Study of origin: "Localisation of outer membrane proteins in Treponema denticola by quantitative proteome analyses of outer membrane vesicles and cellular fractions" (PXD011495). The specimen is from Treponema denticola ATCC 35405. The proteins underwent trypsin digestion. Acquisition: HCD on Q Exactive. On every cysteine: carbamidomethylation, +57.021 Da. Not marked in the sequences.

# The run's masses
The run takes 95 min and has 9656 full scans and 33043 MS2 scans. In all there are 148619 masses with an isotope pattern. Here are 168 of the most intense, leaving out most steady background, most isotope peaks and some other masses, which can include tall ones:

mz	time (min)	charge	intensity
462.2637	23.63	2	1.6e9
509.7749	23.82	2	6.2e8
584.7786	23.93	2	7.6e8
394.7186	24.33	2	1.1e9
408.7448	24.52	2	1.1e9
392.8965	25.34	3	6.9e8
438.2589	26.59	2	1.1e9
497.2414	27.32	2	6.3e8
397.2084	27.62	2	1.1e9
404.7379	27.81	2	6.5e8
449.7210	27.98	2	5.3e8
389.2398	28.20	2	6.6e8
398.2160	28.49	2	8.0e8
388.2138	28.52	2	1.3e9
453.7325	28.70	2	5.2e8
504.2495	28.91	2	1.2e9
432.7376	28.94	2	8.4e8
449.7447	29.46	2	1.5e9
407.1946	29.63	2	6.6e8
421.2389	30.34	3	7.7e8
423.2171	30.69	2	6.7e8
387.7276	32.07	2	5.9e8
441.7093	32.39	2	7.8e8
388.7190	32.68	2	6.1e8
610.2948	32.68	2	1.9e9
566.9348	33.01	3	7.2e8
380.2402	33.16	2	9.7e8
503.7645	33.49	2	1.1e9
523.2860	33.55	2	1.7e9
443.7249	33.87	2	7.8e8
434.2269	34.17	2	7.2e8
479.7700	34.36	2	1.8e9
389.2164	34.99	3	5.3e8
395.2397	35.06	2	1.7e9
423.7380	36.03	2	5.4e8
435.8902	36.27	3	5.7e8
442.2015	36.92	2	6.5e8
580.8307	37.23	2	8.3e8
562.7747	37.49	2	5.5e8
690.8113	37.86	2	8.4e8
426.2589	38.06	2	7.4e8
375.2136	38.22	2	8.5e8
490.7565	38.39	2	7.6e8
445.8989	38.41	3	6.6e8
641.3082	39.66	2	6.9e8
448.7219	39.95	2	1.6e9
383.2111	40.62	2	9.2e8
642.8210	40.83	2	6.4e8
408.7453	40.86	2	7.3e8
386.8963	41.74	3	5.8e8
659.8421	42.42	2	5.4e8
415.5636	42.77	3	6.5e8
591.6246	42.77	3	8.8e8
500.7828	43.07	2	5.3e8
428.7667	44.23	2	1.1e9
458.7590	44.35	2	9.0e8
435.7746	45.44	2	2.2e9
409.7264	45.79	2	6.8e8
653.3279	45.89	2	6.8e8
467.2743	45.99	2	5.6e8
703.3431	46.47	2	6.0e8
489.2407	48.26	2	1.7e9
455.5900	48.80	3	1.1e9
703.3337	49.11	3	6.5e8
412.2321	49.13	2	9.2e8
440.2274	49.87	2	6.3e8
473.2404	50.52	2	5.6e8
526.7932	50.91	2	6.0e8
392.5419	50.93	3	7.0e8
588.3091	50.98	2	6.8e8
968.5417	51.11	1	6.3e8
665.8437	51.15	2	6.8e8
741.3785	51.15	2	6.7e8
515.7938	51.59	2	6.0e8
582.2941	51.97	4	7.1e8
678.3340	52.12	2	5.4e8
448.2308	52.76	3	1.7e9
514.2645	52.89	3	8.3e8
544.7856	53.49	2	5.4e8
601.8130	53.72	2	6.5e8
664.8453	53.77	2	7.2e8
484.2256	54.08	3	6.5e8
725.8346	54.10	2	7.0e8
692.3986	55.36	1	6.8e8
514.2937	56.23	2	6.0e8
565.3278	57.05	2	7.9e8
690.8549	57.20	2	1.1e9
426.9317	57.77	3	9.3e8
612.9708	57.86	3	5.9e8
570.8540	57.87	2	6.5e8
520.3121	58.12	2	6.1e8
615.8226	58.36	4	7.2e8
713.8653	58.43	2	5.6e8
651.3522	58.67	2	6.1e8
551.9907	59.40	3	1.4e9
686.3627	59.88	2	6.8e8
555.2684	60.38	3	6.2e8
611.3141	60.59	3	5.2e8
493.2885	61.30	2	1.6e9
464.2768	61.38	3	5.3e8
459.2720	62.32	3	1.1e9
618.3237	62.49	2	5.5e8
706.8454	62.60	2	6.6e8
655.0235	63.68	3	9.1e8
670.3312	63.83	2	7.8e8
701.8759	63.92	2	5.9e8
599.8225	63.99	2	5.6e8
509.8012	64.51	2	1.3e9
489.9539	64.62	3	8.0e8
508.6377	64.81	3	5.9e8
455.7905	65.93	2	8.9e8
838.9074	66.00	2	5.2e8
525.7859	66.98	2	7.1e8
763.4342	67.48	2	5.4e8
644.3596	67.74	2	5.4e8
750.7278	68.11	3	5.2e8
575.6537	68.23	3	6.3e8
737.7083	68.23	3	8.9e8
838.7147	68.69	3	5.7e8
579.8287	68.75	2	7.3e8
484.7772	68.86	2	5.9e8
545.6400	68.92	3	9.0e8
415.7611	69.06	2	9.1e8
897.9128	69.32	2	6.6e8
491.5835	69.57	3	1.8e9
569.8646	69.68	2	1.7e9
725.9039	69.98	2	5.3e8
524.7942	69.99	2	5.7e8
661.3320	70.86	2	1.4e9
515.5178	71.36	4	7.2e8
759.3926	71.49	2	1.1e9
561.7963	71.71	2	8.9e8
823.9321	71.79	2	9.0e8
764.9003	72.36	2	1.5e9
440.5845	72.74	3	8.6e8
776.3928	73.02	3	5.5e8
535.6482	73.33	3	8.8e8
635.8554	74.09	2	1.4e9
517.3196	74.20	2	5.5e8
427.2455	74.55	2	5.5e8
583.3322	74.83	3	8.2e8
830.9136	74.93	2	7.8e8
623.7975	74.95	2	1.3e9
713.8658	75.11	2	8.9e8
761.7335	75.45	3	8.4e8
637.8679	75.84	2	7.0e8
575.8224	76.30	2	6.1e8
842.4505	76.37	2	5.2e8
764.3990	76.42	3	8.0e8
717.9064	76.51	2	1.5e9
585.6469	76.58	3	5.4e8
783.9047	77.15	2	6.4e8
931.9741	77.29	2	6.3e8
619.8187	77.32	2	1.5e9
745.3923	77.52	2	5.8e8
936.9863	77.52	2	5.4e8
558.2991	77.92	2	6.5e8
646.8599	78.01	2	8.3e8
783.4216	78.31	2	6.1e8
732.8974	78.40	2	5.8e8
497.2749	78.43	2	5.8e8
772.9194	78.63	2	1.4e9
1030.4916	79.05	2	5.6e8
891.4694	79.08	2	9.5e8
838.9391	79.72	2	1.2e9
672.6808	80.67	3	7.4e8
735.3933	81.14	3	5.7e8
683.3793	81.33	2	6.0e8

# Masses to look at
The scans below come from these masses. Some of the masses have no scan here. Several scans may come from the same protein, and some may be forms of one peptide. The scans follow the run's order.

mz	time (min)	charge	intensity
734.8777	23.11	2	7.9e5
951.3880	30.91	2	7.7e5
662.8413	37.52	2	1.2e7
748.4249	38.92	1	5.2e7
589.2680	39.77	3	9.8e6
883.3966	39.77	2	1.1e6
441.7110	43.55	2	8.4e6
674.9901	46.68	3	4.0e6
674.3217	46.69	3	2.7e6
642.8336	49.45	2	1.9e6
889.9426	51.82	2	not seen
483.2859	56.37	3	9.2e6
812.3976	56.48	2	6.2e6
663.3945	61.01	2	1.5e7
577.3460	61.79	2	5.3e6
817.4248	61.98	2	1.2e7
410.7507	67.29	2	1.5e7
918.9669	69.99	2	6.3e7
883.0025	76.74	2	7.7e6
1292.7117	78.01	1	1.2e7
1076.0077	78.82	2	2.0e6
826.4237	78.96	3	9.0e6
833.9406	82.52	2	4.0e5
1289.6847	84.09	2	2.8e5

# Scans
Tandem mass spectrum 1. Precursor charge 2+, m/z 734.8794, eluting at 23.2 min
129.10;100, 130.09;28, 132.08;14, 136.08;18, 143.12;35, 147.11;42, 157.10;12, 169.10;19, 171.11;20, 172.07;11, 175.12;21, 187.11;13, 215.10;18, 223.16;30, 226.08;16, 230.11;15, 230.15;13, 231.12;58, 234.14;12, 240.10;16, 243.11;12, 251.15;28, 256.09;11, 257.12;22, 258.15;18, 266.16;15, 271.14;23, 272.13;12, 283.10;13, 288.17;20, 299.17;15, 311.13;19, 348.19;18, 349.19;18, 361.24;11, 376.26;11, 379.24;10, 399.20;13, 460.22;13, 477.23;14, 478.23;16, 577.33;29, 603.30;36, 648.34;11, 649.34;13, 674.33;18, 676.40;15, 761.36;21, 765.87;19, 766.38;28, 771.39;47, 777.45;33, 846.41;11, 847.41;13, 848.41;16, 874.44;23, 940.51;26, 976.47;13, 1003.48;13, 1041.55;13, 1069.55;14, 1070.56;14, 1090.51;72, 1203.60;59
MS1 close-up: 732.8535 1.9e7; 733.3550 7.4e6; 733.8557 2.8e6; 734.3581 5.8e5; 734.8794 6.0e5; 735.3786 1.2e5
Fragment ions: 175.12 y1 +R, 674.33 y6, 761.36 y7 +S, 874.44 y8 +L, 1003.48 y9 +E, 1090.51 y10 +S, 1203.60 y11 +I, 266.16 b2 +KH, 379.24 b3 +I, 361.24 b3-H2O
Best hit: KHISELSGGEQQR, probability 99%
From: ABC transporter, ATP-binding protein (TDE_0375, Q73QR8)

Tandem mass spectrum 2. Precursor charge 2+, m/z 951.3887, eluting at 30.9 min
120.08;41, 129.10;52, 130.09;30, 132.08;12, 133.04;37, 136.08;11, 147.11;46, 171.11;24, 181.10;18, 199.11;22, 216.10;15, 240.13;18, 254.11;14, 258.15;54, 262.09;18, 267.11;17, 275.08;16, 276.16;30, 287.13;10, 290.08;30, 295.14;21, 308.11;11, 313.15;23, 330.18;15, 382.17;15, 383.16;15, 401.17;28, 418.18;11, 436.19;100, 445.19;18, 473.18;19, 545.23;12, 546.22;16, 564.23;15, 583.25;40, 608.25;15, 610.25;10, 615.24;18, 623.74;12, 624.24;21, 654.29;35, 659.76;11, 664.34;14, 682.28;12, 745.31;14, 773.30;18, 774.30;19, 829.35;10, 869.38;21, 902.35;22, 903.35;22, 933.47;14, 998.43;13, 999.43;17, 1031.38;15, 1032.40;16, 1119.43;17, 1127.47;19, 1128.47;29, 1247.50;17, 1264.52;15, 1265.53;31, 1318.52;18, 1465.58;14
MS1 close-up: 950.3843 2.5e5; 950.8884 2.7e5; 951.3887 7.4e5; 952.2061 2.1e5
Fragment ions: no assignments
Best hit: no confident match

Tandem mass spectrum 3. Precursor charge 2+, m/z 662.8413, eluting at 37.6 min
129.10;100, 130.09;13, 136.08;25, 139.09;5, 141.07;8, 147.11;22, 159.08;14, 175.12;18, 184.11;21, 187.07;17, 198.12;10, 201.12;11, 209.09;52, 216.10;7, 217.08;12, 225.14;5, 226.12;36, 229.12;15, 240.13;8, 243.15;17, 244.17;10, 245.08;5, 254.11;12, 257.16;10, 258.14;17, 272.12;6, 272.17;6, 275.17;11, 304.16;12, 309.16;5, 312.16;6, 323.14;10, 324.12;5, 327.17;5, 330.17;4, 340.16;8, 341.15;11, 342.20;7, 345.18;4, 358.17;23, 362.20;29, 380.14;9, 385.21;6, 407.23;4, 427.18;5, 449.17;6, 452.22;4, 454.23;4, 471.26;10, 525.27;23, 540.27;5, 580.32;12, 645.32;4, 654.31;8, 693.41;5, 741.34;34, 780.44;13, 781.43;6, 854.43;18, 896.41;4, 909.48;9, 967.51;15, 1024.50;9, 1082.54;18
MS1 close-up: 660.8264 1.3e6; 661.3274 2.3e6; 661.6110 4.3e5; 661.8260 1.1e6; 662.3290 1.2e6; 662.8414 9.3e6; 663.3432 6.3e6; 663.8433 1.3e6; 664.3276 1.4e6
Fragment ions: 147.11 y1 +K, 275.17 y2 +Q, 362.20 y3 +S, 525.27 y4 +Y, 654.31 y5 +E, 741.34 y6 +S, 854.43 y7 +I, 967.51 y8 +L, 1082.54 y9 +D, 243.15 b2 +NK, 358.17 b3 +D, 471.26 b4 +L, 129.10 y1-H2O, 130.09 y1-NH3, 257.16 y2-H2O, 258.14 y2-NH3, 345.18 y3-NH3, 225.14 b2-H2O, 226.12 b2-NH3, 340.16 b3-H2O, 341.15 b3-NH3, 454.23 b4-NH3, 201.12 internal IS, 216.10 internal SQ, 217.08 internal SE, 229.12 internal DL, 312.16 internal ISE-H2O, 330.17 internal ISE, 342.20 internal DLI, 380.14 internal SEY, 136.08 Imm-Y
Best hit: NKDLISEYSQK, probability 99%
From: Uncharacterized protein (TDE_0889, Q73PB0)

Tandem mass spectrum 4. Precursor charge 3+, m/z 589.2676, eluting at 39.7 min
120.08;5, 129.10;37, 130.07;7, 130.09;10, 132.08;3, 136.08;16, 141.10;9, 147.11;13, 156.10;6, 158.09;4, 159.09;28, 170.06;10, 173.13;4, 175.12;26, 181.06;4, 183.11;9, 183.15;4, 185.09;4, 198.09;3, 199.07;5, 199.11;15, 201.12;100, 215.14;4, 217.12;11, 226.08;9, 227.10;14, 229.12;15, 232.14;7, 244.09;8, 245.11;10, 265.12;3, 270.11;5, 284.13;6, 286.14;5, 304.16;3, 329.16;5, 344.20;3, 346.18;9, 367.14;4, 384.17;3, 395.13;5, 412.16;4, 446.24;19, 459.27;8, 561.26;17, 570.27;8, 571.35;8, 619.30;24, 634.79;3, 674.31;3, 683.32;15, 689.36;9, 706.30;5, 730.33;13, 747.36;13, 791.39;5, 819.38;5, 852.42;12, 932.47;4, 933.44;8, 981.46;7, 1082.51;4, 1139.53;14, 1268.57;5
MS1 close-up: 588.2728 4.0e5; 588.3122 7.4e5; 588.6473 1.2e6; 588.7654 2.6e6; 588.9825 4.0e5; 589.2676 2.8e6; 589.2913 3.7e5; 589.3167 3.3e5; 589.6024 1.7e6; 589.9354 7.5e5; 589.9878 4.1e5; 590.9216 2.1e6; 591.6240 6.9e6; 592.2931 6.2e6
Fragment ions: 175.12 y1 +R, 304.16 y2 +E, 446.24 y4 +AA, 561.26 y5 +D, 689.36 y6 +K, 852.42 y7 +Y, 981.46 y8 +E, 1082.51 y9 +T, 1139.53 y10 +G, 570.27 y10^2, 1268.57 y11 +E, 634.79 y11^2, 683.32 y12^2 +P, 229.12 b2 +DL, 286.14 b3 +G, 158.09 y1-NH3, 674.31 y12-H2O^2, 201.12 a2, 199.11 internal PE-CO, 227.10 internal PE, 270.11 internal GDP, 284.13 internal PEG, 136.08 Imm-Y
Best hit: DLGDPEGTEYKDAAER, probability 99%
From: Bifunctional purine biosynthesis protein PurH (purH, Q73LG8)

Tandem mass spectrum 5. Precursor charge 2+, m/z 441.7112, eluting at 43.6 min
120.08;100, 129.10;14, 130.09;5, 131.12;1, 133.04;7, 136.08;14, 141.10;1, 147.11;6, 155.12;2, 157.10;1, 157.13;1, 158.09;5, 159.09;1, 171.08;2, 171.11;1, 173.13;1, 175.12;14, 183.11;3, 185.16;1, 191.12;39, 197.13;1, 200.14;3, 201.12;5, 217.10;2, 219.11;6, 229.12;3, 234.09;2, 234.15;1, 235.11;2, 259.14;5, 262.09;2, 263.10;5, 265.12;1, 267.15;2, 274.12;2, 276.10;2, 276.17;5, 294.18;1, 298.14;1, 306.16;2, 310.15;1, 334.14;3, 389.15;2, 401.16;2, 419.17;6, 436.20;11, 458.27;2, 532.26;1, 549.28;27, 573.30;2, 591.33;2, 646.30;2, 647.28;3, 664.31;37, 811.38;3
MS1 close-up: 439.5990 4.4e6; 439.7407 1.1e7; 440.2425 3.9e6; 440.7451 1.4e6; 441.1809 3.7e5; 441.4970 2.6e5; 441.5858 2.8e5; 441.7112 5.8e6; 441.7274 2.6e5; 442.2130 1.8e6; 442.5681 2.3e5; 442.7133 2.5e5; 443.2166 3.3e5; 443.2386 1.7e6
Fragment ions: 175.12 y1 +R, 276.17 y2 +T, 436.20 y3 +C, 549.28 y4 +L, 664.31 y5 +D, 811.38 y6 +F, 219.11 b2 +AF, 334.14 b3 +D, 158.09 y1-NH3, 259.14 y2-NH3, 419.17 y3-NH3, 532.26 y4-NH3, 646.30 y5-H2O, 647.28 y5-NH3, 191.12 a2, 201.12 internal DL-CO, 229.12 internal DL, 234.09 internal CT-CO, 235.11 internal FD-CO, 262.09 internal CT, 263.10 internal FD, 274.12 internal LC, 389.15 internal DLC, 120.08 Imm-F, 133.04 Imm-C(cam)
Best hit: AFDLCTR, probability 99%
From: Bifunctional purine biosynthesis protein PurH (purH, Q73LG8)

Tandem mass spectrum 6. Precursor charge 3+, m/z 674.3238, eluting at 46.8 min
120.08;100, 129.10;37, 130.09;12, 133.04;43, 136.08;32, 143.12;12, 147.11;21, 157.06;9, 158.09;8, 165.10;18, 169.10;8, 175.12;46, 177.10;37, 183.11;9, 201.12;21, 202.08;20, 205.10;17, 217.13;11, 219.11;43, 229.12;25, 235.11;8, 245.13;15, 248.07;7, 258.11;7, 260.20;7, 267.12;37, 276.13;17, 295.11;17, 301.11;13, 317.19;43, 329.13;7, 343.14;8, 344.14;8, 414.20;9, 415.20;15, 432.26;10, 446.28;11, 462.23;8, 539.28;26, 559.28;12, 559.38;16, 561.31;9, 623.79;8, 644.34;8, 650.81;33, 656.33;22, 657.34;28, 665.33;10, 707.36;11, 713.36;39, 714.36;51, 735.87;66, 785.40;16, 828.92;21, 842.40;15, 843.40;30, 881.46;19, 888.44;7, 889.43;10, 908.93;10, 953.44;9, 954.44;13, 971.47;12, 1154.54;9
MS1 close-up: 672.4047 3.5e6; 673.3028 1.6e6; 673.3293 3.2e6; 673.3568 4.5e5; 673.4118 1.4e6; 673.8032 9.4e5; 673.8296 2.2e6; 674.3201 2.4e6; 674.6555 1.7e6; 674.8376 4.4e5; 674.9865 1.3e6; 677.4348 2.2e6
Fragment ions: 175.12 y1 +R, 317.19 y3 +AA, 650.81 y12^2, 707.36 y13^2 +I, 735.87 y14^2 +G, 785.40 y15^2 +V, 828.92 y16^2 +S, 908.93 y17^2 +C, 205.10 b2 +GF, 158.09 y1-NH3, 881.46 y8-NH3, 177.10 a2, 258.11 internal DAA, 120.08 Imm-F, 133.04 Imm-C(cam)
Best hit: GFCSVGIGCGQPNRVDAAR, probability 90%
From: Bifunctional purine biosynthesis protein PurH (purH, Q73LG8)

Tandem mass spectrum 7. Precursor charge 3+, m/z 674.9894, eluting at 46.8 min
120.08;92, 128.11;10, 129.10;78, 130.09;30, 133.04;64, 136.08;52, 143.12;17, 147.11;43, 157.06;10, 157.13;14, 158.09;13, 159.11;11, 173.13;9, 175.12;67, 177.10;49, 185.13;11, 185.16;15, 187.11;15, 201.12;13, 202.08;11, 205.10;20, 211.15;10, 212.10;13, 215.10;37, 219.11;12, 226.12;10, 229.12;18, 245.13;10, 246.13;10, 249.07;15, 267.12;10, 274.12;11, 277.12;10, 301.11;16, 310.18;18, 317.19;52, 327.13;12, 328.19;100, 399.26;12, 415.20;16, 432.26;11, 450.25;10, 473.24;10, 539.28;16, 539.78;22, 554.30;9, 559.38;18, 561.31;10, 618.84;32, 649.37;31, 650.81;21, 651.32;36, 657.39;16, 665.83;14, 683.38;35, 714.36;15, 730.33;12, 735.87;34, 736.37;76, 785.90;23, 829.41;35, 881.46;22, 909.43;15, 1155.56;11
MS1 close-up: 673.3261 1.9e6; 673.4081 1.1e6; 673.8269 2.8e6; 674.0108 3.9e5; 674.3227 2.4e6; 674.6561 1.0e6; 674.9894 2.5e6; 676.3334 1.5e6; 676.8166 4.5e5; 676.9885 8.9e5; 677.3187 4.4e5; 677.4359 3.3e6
Fragment ions: 175.12 y1 +R, 317.19 y3 +AA, 650.81 y12^2, 735.87 y14^2 +GI, 205.10 b2 +GF, 158.09 y1-NH3, 881.46 y8-NH3, 177.10 a2, 120.08 Imm-F, 133.04 Imm-C(cam), 651.32 y12^2 isotope, 736.37 y14^2 isotope
Best hit: GFCSVGIGCGQPNRVDAAR picked at isotope +2, probability 55%; or GFCSVGIGCGQ(+0.98)PNRVDAAR picked at isotope +1, probability 15%; or GFCSVGIGCGQPN(+0.98)RVDAAR picked at isotope +1, probability 10%; or something unlisted, probability 20%
From: Bifunctional purine biosynthesis protein PurH (purH, Q73LG8)

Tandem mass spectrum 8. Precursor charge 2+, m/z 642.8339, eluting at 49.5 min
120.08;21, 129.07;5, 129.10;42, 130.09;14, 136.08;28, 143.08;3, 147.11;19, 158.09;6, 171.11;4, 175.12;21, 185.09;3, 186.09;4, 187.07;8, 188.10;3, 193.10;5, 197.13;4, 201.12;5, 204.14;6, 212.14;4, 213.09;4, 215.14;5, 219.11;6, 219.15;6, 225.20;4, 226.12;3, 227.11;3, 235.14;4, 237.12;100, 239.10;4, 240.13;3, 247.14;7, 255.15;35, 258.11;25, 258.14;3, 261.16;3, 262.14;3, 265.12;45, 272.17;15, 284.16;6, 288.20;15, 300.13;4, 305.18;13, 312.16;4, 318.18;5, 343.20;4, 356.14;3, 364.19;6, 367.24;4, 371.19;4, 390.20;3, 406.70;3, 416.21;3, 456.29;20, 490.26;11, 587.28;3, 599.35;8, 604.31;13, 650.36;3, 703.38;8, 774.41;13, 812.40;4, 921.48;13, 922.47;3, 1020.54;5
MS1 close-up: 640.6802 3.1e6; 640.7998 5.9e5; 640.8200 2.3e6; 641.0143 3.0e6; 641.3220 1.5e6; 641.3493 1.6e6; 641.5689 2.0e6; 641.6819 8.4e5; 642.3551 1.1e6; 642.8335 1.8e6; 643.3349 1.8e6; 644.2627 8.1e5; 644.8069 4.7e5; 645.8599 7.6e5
Fragment ions: 147.11 y1 +K, 204.14 y2 +G, 305.18 y3 +T, 490.26 y5 +GQ, 604.31 y6 +N, 703.38 y7 +V, 774.41 y8 +A, 921.48 y9 +F, 1020.54 y10 +V, 265.12 b2 +TY, 364.19 b3 +V, 129.10 y1-H2O, 130.09 y1-NH3, 416.21 y4-NH3, 587.28 y6-NH3, 237.12 a2, 158.09 internal GQ-CO, 171.11 internal AV, 186.09 internal GQ, 219.11 internal FA, 219.15 internal VF-CO, 247.14 internal VF, 318.18 internal VFA, 120.08 Imm-F, 136.08 Imm-Y
Best hit: TYVFAVNGQTGK, probability 99%
From: Uncharacterized protein (TDE_2484, Q73JS6)

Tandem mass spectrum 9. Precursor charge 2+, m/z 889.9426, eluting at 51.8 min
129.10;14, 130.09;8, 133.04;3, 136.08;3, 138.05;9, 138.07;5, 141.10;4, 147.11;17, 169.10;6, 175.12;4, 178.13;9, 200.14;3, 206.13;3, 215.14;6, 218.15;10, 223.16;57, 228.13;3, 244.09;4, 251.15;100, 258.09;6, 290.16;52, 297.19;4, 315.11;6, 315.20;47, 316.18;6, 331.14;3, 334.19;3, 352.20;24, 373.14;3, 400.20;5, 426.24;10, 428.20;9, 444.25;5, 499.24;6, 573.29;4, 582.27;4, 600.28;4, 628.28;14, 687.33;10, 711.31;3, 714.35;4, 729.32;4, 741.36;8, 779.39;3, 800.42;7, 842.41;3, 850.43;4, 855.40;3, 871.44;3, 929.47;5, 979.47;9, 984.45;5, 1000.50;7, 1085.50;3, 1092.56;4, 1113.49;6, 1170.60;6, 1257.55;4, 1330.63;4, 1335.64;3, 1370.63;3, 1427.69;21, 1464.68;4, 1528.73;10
Fragment ions: 147.11 y1 +K, 218.15 y2 +A, 315.20 y3 +P, 444.25 y4 +E, 573.29 y5 +E, 687.33 y6 +N, 800.42 y7 +I, 929.47 y8 +E, 1000.50 y9 +A, 1170.60 y11 +GL, 1330.63 y12 +C, 1427.69 y13 +P, 714.35 y13^2, 1528.73 y14 +T, 251.15 b2 +HL, 352.20 b3 +T, 779.39 b7, 850.43 b8 +A, 979.47 b9 +E, 1092.56 b10 +I, 1335.64 b12 +NE, 1464.68 b13 +E, 129.10 y1-H2O, 130.09 y1-NH3, 200.14 y2-H2O, 297.19 y3-H2O, 426.24 y4-H2O, 334.19 b3-H2O, 223.16 a2, 141.10 internal PA-CO, 169.10 internal PA, 215.14 internal LT, 228.13 internal IN, 244.09 internal NE, 258.09 internal PC, 315.11 internal PCG, 331.14 internal CGL, 373.14 internal NEE, 428.20 internal PCGL, 499.24 internal PCGLA, 628.28 internal PCGLAE, 133.04 Imm-C(cam)
Best hit: HLTPCGLAEINEEPAK, probability 99%
From: Bifunctional purine biosynthesis protein PurH (purH, Q73LG8)

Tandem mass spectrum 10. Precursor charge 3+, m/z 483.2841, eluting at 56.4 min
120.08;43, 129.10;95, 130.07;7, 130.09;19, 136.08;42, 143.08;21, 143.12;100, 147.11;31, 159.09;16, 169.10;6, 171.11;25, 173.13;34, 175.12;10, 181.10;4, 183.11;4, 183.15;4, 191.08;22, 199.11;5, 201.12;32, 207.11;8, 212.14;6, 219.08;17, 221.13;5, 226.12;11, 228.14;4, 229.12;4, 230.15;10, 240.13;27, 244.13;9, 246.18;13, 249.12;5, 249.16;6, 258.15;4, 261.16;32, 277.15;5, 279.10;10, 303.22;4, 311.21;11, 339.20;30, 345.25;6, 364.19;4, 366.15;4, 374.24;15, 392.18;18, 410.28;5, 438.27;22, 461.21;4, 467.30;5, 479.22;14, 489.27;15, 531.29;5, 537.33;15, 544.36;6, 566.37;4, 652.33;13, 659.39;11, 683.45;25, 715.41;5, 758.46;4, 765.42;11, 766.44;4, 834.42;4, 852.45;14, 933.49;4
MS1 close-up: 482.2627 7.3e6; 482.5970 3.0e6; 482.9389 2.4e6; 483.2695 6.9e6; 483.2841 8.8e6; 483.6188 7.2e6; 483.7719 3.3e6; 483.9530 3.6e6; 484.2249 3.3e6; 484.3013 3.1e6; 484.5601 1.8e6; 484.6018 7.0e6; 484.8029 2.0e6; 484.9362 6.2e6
Fragment ions: 147.11 y1 +K, 246.18 y2 +V, 345.25 y3 +V, 173.13 y3^2, 683.45 y7, 171.11 b2 +AV, 258.15 b3 +S, 933.49 b9, 129.10 y1-H2O, 130.09 y1-NH3, 240.13 b3-H2O, 143.12 a2, 230.15 a3, 339.20 internal PAAV, 366.15 internal SMF, 438.27 internal PAAVV, 120.08 Imm-F
Best hit: AVSMFTKPAAVVVK, probability 99%
From: Bifunctional purine biosynthesis protein PurH (purH, Q73LG8)

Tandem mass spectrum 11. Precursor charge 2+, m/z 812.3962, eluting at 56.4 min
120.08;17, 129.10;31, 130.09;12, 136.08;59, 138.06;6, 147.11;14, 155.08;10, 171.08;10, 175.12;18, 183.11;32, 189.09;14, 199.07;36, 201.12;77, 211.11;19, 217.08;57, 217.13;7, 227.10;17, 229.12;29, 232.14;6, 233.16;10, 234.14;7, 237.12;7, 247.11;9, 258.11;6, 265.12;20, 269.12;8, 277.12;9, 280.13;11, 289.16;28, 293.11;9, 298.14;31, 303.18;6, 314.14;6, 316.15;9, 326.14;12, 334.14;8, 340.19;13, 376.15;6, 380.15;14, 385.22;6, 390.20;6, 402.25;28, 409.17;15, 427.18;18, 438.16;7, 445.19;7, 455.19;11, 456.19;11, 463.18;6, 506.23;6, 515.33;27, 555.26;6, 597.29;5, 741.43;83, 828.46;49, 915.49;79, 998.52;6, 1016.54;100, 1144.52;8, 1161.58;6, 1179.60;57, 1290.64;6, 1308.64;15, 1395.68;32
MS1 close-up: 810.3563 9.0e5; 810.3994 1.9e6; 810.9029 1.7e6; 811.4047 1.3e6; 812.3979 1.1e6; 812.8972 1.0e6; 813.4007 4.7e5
Fragment ions: 175.12 y1 +R, 232.14 y2 +G, 289.16 y3 +G, 402.25 y4 +L, 515.33 y5 +I, 741.43 y7 +PE, 828.46 y8 +S, 915.49 y9 +S, 1016.54 y10 +T, 1179.60 y11 +Y, 1308.64 y12 +E, 1395.68 y13 +S, 229.12 b2 +EV, 316.15 b3 +S, 445.19 b4 +E, 385.22 y4-NH3, 998.52 y10-H2O, 1161.58 y11-H2O, 1290.64 y12-H2O, 211.11 b2-H2O, 298.14 b3-H2O, 427.18 b4-H2O, 201.12 a2, 171.08 internal TS-H2O, 189.09 internal TS, 199.07 internal SE-H2O, 217.08 internal SE, 227.10 internal PE, 237.12 internal YT-CO, 247.11 internal YT-H2O, 265.12 internal YT, 293.11 internal EY, 314.14 internal SPE, 340.19 internal PEI, 380.15 internal SEY, 136.08 Imm-Y
Best hit: EVSEYTSSPEILGGR, probability 99%
From: Bifunctional purine biosynthesis protein PurH (purH, Q73LG8)

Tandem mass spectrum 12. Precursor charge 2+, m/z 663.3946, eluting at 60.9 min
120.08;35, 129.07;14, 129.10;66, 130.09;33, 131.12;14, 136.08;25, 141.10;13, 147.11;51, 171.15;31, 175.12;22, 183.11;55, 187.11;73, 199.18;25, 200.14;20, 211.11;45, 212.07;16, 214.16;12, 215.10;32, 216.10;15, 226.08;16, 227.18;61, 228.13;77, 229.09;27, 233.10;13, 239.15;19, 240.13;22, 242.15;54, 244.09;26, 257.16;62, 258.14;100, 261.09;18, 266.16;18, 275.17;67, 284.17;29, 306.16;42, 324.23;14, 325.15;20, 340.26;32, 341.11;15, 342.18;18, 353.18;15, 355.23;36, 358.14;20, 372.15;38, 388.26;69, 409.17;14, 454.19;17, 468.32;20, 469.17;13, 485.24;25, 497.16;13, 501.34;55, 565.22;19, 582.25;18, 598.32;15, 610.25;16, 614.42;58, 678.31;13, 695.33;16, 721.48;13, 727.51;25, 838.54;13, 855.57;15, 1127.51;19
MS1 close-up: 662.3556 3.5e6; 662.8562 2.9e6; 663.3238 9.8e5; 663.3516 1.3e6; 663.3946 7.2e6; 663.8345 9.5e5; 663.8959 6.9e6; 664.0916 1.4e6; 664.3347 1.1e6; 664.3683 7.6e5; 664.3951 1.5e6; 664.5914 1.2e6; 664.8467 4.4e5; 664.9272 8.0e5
Fragment ions: 147.11 y1 +K, 275.17 y2 +Q, 388.26 y3 +I, 501.34 y4 +L, 614.42 y5 +L, 727.51 y6 +I, 855.57 y7 +Q, 228.13 b2 +LN, 342.18 b3 +N, 129.10 y1-H2O, 130.09 y1-NH3, 257.16 y2-H2O, 258.14 y2-NH3, 838.54 y7-NH3, 211.11 b2-NH3, 325.15 b3-NH3, 454.19 b4-NH3, 582.25 b5-NH3, 695.33 b6-NH3, 200.14 a2, 340.26 internal ILL, 355.23 internal QIL, 358.14 internal NNE, 372.15 internal NEQ, 468.32 internal QILL, 485.24 internal NEQI
Best hit: LNNEQILLIQK, probability 99%
From: Uncharacterized protein (TDE_0889, Q73PB0)

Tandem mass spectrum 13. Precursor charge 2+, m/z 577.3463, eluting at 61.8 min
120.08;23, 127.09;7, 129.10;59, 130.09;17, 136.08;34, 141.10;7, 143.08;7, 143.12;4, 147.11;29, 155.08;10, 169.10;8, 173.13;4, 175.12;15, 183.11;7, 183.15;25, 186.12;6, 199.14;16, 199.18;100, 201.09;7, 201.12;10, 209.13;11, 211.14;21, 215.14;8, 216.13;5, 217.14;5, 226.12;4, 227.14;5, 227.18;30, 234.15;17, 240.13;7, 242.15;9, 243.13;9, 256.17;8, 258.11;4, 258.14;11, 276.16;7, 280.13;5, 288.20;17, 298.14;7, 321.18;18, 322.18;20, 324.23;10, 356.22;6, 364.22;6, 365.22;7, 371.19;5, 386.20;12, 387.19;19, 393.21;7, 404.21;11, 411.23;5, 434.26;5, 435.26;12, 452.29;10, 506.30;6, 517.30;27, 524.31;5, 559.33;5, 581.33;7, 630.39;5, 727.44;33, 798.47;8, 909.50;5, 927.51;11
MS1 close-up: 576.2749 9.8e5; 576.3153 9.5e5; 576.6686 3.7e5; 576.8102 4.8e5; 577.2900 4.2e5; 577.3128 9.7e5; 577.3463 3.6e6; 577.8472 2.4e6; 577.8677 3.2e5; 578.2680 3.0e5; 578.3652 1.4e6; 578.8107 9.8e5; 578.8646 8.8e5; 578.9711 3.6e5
Fragment ions: 147.11 y1 +K, 276.16 y2 +E, 404.21 y3 +Q, 517.30 y4 +L, 630.39 y5 +I, 727.44 y6 +P, 364.22 y6^2, 798.47 y7 +A, 927.51 y8 +E, 227.18 b2 +LI, 356.22 b3 +E, 524.31 b5 +AP, 129.10 y1-H2O, 130.09 y1-NH3, 258.14 y2-H2O, 386.20 y3-H2O, 387.19 y3-NH3, 909.50 y8-H2O, 506.30 b5-H2O, 199.18 a2, 141.10 internal AP-CO, 169.10 internal AP, 183.15 internal PI-CO, 201.09 internal EA, 211.14 internal PI, 215.14 internal IE-CO, 242.15 internal LQ, 243.13 internal IE, 258.11 internal QE, 280.13 internal EAP-H2O, 298.14 internal EAP, 324.23 internal PIL, 371.19 internal LQE, 411.23 internal IEAP, 452.29 internal PILQ, 581.33 internal PILQE
Best hit: LIEAPILQEK, probability 99%
From: Bifunctional purine biosynthesis protein PurH (purH, Q73LG8)

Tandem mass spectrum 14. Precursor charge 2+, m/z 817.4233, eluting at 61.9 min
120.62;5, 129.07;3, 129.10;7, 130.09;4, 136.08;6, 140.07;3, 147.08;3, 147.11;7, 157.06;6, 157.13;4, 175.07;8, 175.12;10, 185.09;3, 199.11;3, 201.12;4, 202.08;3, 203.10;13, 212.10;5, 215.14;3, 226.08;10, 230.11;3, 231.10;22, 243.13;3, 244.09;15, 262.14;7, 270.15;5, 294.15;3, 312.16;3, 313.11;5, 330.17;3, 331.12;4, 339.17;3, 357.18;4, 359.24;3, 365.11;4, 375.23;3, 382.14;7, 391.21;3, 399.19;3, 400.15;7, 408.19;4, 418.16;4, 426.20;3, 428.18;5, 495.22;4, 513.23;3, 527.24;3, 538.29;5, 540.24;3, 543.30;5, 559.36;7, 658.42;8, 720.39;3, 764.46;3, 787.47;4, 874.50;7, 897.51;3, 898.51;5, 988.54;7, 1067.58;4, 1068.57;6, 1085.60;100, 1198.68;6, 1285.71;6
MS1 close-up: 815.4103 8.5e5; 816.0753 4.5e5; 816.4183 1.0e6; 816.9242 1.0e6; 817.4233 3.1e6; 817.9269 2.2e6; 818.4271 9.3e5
Fragment ions: 175.12 y1 +R, 359.24 y3 +AL, 559.36 y5 +SL, 658.42 y6 +V, 787.47 y7 +E, 874.50 y8 +S, 988.54 y9 +N, 1085.60 y10 +P, 543.30 y10^2, 1198.68 y11 +L, 1285.71 y12 +S, 175.07 b2 +SS, 1067.58 y10-H2O, 1068.57 y10-NH3, 157.06 b2-H2O, 244.09 b3-H2O, 331.12 b4-H2O, 418.16 b5-H2O, 147.08 a2, 201.12 internal SL, 202.08 internal NS, 212.10 internal PN, 428.18 internal PNSE, 527.24 internal PNSEV
Best hit: SSSSSLPNSEVSLALR, probability 99%
From: Bifunctional purine biosynthesis protein PurH (purH, Q73LG8)

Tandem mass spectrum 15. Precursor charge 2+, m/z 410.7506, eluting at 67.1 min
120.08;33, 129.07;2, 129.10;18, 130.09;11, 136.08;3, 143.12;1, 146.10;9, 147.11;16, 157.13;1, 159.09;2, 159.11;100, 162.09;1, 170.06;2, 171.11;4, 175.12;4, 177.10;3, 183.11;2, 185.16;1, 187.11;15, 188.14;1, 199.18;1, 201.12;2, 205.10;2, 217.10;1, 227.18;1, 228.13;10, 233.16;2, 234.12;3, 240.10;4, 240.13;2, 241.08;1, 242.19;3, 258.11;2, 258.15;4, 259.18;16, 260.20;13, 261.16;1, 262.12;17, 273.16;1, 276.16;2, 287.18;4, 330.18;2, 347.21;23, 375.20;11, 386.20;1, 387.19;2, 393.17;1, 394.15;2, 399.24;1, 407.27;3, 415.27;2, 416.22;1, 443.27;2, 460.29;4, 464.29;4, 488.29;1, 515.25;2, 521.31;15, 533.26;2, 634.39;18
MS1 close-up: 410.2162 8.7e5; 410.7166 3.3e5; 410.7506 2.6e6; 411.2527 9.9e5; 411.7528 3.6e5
Fragment ions: 147.11 y1 +K, 260.20 y2 +L, 407.27 y3 +F, 464.29 y4 +G, 521.31 y5 +G, 261.16 y5^2, 634.39 y6 +L, 187.11 b2 +SV, 129.10 y1-H2O, 130.09 y1-NH3, 242.19 y2-H2O, 159.11 a2, 143.12 internal LG-CO, 171.11 internal LG, 177.10 internal GF-CO, 205.10 internal GF, 228.13 internal LGG, 262.12 internal GGF, 375.20 internal LGGF, 120.08 Imm-F
Best hit: SVLGGFLK, probability 99%
From: Bifunctional purine biosynthesis protein PurH (purH, Q73LG8)

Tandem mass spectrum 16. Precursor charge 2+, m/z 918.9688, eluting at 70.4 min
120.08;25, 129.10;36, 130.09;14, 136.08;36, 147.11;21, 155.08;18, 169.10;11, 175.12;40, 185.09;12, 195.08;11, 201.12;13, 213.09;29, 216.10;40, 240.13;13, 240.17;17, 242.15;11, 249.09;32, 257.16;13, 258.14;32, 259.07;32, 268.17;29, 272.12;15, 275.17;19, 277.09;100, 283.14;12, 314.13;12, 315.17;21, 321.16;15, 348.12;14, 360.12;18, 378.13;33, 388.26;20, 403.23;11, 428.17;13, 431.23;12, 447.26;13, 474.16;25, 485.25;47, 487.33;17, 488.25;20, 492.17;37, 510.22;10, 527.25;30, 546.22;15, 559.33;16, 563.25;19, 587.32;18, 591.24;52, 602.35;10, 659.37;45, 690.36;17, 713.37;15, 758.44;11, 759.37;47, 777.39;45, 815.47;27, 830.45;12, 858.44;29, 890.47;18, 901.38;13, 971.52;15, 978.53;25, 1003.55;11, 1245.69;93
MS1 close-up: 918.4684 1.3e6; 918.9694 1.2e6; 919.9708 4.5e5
Fragment ions: no assignments
Best hit: not identified

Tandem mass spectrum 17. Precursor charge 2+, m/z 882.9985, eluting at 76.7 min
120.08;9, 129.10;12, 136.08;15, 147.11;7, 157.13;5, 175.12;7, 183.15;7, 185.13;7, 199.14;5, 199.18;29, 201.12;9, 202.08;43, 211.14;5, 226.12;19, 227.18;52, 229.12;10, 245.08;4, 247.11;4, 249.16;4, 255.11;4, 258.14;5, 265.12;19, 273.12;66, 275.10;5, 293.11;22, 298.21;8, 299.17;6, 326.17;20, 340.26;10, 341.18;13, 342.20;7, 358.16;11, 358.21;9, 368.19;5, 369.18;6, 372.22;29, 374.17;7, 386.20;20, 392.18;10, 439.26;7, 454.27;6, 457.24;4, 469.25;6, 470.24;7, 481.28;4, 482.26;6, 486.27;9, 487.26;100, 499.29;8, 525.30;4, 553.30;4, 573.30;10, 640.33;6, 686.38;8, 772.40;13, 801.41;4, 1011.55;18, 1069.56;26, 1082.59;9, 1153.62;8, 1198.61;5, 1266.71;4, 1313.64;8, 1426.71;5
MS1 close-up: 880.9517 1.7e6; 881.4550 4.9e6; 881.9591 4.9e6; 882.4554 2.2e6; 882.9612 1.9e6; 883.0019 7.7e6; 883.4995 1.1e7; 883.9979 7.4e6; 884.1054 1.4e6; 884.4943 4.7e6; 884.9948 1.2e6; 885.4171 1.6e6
Fragment ions: 147.11 y1 +K, 372.22 y3 +PQ, 486.27 y4 +N, 573.30 y5 +S, 686.38 y6 +L, 801.41 y7 +D, 1011.55 y9 +PI, 1082.59 y10 +A, 1153.62 y11 +A, 1266.71 y12 +L, 202.08 b2 +SN, 273.12 b3 +A, 386.20 b4 +I, 499.29 b5 +L, 129.10 y1-H2O, 258.14 y2-NH3, 469.25 y4-NH3, 255.11 b3-H2O, 368.19 b4-H2O, 369.18 b4-NH3, 481.28 b5-H2O, 482.26 b5-NH3, 358.21 a4, 298.21 internal AIL, 299.17 internal NAI, 326.17 internal PID, 340.26 internal ILL, 342.20 internal IDL, 439.26 internal PIDL, 640.33 internal PIDLSN
Best hit: SNAILLAAPIDLSNPQK, probability 99%
From: Bifunctional purine biosynthesis protein PurH (purH, Q73LG8)

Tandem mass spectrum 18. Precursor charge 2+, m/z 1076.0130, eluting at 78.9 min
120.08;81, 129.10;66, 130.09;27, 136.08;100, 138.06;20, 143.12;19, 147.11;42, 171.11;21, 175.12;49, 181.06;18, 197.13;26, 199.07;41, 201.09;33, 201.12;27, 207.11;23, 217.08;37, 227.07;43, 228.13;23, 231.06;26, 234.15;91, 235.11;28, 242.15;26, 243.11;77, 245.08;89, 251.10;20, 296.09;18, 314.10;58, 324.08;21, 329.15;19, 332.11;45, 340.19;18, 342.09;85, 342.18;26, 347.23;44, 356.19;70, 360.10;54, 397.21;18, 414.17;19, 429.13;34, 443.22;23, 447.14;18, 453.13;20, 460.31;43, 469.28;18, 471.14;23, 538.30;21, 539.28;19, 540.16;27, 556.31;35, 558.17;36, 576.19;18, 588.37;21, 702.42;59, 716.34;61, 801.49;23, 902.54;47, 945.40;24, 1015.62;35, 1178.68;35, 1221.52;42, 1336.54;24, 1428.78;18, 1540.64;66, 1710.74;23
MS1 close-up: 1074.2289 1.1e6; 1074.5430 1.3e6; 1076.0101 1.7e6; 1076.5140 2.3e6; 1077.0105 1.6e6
Fragment ions: 147.11 y1 +K, 234.15 y2 +S, 347.23 y3 +I, 460.31 y4 +L, 588.37 y5 +Q, 702.42 y6 +N, 801.49 y7 +V, 902.54 y8 +T, 1015.62 y9 +L, 1178.68 y10 +Y, 1428.78 y12 +SY, 245.08 b2 +ED, 360.10 b3 +D, 576.19 b5 +ES, 129.10 y1-H2O, 130.09 y1-NH3, 227.07 b2-H2O, 342.09 b3-H2O, 471.14 b4-H2O, 558.17 b5-H2O, 217.08 a2, 332.11 a3, 201.12 internal TV, 207.11 internal SF-CO, 231.06 internal DD, 235.11 internal SF, 242.15 internal QL, 243.11 internal NQ, 251.10 internal SY, 342.18 internal VNQ, 356.19 internal NQL, 414.17 internal SYY, 443.22 internal TVNQ, 447.14 internal DDES, 469.28 internal NQLI, 120.08 Imm-F, 136.08 Imm-Y
Best hit: EDDESFSYYLTVNQLISK, probability 99%
From: Uncharacterized protein (TDE_0889, Q73PB0)

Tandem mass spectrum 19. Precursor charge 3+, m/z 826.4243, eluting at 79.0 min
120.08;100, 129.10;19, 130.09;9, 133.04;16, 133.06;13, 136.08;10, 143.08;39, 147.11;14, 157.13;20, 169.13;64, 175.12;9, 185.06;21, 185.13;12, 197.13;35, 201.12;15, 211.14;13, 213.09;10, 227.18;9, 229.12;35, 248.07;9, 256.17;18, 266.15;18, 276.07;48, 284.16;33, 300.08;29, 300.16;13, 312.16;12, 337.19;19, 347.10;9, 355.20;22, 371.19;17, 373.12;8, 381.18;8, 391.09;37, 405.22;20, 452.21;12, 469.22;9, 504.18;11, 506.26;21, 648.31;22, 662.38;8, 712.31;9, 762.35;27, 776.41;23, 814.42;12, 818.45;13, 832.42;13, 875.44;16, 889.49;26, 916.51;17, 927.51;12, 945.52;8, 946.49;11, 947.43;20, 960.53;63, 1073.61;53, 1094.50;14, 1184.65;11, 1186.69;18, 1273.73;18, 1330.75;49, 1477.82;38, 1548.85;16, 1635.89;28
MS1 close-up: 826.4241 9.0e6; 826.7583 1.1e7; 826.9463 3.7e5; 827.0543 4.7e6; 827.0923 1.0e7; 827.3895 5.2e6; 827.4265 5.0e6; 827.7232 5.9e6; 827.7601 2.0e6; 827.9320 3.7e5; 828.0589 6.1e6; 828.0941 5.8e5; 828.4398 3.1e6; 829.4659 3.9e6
Fragment ions: 147.11 y1 +K, 506.26 y4 +PFD, 776.41 y6 +NR, 889.49 y7 +L, 960.53 y8 +A, 1073.61 y9 +I, 1186.69 y10 +I, 1273.73 y11 +S, 1330.75 y12 +G, 1477.82 y13 +F, 1548.85 y14 +A, 1635.89 y15 +S, 818.45 y15^2, 916.51 y17^2 +PV, 143.08 b2 +AA, 256.17 b3 +I, 371.19 b4 +D, 129.10 y1-H2O, 130.09 y1-NH3, 157.13 internal AI-CO, 169.13 internal PV-CO, 185.13 internal AI, 197.13 internal PV, 201.12 internal SI, 213.09 internal DP, 227.18 internal II, 229.12 internal ID, 248.07 internal DC-CO, 266.15 internal PVS-H2O, 276.07 internal DC, 284.16 internal PVS, 300.16 internal AID, 312.16 internal DPV, 355.20 internal PVSA, 373.12 internal CDP, 391.09 internal DCD, 504.18 internal IDCD, 120.08 Imm-F, 133.04 Imm-C(cam)
Best hit: AAIDCDPVSAFGSIIALNRPFDK, probability 99%
From: Bifunctional purine biosynthesis protein PurH (purH, Q73LG8)

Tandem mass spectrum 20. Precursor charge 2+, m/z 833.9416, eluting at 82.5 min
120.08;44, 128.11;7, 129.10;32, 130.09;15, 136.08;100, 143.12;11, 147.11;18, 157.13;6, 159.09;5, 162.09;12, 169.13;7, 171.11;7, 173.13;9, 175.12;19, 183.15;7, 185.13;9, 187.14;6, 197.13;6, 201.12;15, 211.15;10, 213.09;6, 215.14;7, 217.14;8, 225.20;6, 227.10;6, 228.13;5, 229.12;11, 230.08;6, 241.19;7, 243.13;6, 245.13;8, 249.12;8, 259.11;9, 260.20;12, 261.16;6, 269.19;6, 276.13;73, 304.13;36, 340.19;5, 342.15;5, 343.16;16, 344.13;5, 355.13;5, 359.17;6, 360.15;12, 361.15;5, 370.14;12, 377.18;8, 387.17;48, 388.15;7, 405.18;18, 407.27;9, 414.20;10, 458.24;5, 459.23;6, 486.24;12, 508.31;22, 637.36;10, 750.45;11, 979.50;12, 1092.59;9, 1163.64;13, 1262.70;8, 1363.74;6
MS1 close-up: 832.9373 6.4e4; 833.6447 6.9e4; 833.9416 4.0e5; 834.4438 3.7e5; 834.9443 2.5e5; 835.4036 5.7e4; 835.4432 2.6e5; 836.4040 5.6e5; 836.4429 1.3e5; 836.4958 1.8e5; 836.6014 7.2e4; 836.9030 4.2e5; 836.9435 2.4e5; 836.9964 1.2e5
Fragment ions: no assignments
Best hit: no peptide assigned

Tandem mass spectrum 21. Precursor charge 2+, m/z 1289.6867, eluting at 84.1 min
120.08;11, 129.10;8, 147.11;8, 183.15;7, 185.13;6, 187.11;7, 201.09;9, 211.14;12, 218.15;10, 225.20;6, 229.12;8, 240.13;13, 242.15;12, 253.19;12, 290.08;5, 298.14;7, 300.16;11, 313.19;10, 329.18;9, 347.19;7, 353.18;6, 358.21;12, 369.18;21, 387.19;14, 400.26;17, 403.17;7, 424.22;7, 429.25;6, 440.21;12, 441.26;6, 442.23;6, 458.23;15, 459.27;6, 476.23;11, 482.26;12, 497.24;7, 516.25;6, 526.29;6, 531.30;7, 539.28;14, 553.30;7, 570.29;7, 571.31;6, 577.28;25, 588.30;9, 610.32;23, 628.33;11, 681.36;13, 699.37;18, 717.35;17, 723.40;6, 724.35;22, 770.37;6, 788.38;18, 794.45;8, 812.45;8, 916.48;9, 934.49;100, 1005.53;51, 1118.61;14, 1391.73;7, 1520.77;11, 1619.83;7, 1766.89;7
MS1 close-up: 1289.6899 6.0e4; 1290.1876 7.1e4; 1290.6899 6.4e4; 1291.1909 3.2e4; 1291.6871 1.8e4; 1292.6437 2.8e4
Fragment ions: 147.11 y1 +K, 218.15 y2 +A, 347.19 y3 +E, 476.23 y4 +E, 577.28 y5 +T, 724.35 y6 +F, 934.49 y8 +PL, 1005.53 y9 +A, 1118.61 y10 +I, 1391.73 y12 +CI, 1520.77 y13 +E, 1619.83 y14 +V, 1766.89 y15 +F, 387.19 b4, 458.23 b5 +A, 571.31 b6 +L, 628.33 b7 +G, 699.37 b8 +A, 812.45 b9 +L, 129.10 y1-H2O, 329.18 y3-H2O, 916.48 y8-H2O, 240.13 b3-H2O, 369.18 b4-H2O, 440.21 b5-H2O, 553.30 b6-H2O, 610.32 b7-H2O, 681.36 b8-H2O, 794.45 b9-H2O, 183.15 internal PL-CO, 185.13 internal AL, 187.11 internal SV, 201.09 internal EA, 211.14 internal PL, 229.12 internal VE, 242.15 internal ALG, 290.08 internal EC, 300.16 internal VEA, 313.19 internal ALGA, 358.21 internal PLF, 403.17 internal ECI, 429.25 internal APLF, 516.25 internal ECII, 588.30 internal PLFTE, 717.35 internal PLFTEE, 120.08 Imm-F
Best hit: ASVEALGALFVECIIAPLFTEEAK, probability 90%
From: Bifunctional purine biosynthesis protein PurH (purH, Q73LG8)

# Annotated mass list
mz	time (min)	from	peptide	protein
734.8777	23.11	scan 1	KHISELSGGEQQR	ABC transporter, ATP-binding protein (Q73QR8)
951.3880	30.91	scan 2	not assigned	-
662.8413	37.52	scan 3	NKDLISEYSQK	Uncharacterized protein (Q73PB0)
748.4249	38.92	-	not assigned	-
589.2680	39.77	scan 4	DLGDPEGTEYKDAAER	purH
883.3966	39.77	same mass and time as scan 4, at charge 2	DLGDPEGTEYKDAAER	purH
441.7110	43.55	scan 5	AFDLCTR	purH
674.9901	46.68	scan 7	GFCSVGIGCGQPNRVDAAR picked at isotope +2 (uncertain)	purH
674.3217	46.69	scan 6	GFCSVGIGCGQPNRVDAAR	purH
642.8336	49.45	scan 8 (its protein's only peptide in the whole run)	TYVFAVNGQTGK	Uncharacterized protein (Q73JS6) (rests on one peptide)
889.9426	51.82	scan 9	HLTPCGLAEINEEPAK	purH
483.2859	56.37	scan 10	AVSMFTKPAAVVVK	purH
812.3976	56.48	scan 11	EVSEYTSSPEILGGR	purH
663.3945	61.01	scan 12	LNNEQILLIQK	Uncharacterized protein (Q73PB0)
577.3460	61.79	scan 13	LIEAPILQEK	purH
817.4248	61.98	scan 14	SSSSSLPNSEVSLALR	purH
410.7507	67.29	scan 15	SVLGGFLK	purH
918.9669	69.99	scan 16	not assigned	-
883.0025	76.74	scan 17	SNAILLAAPIDLSNPQK	purH
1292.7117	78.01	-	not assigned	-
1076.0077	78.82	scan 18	EDDESFSYYLTVNQLISK	Uncharacterized protein (Q73PB0)
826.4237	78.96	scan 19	AAIDCDPVSAFGSIIALNRPFDK	purH
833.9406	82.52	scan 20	not assigned	-
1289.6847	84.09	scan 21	ASVEALGALFVECIIAPLFTEEAK	purH

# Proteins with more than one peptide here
- Scans 3, 12 and 18: 3 peptides of Uncharacterized protein (TDE_0889, Q73PB0). These scans cover residues 28-45 and 50-71 of its 214 residues.
- Scans 4, 5, 6, 7, 9, 10, 11, 13, 14, 15, 17, 19 and 21: 12 peptides of Bifunctional purine biosynthesis protein PurH (purH, Q73LG8). These scans cover residues 47-61, 173-179, 260-352, 363-372, 379-386, 390-405 and 427-462 of its 533 residues.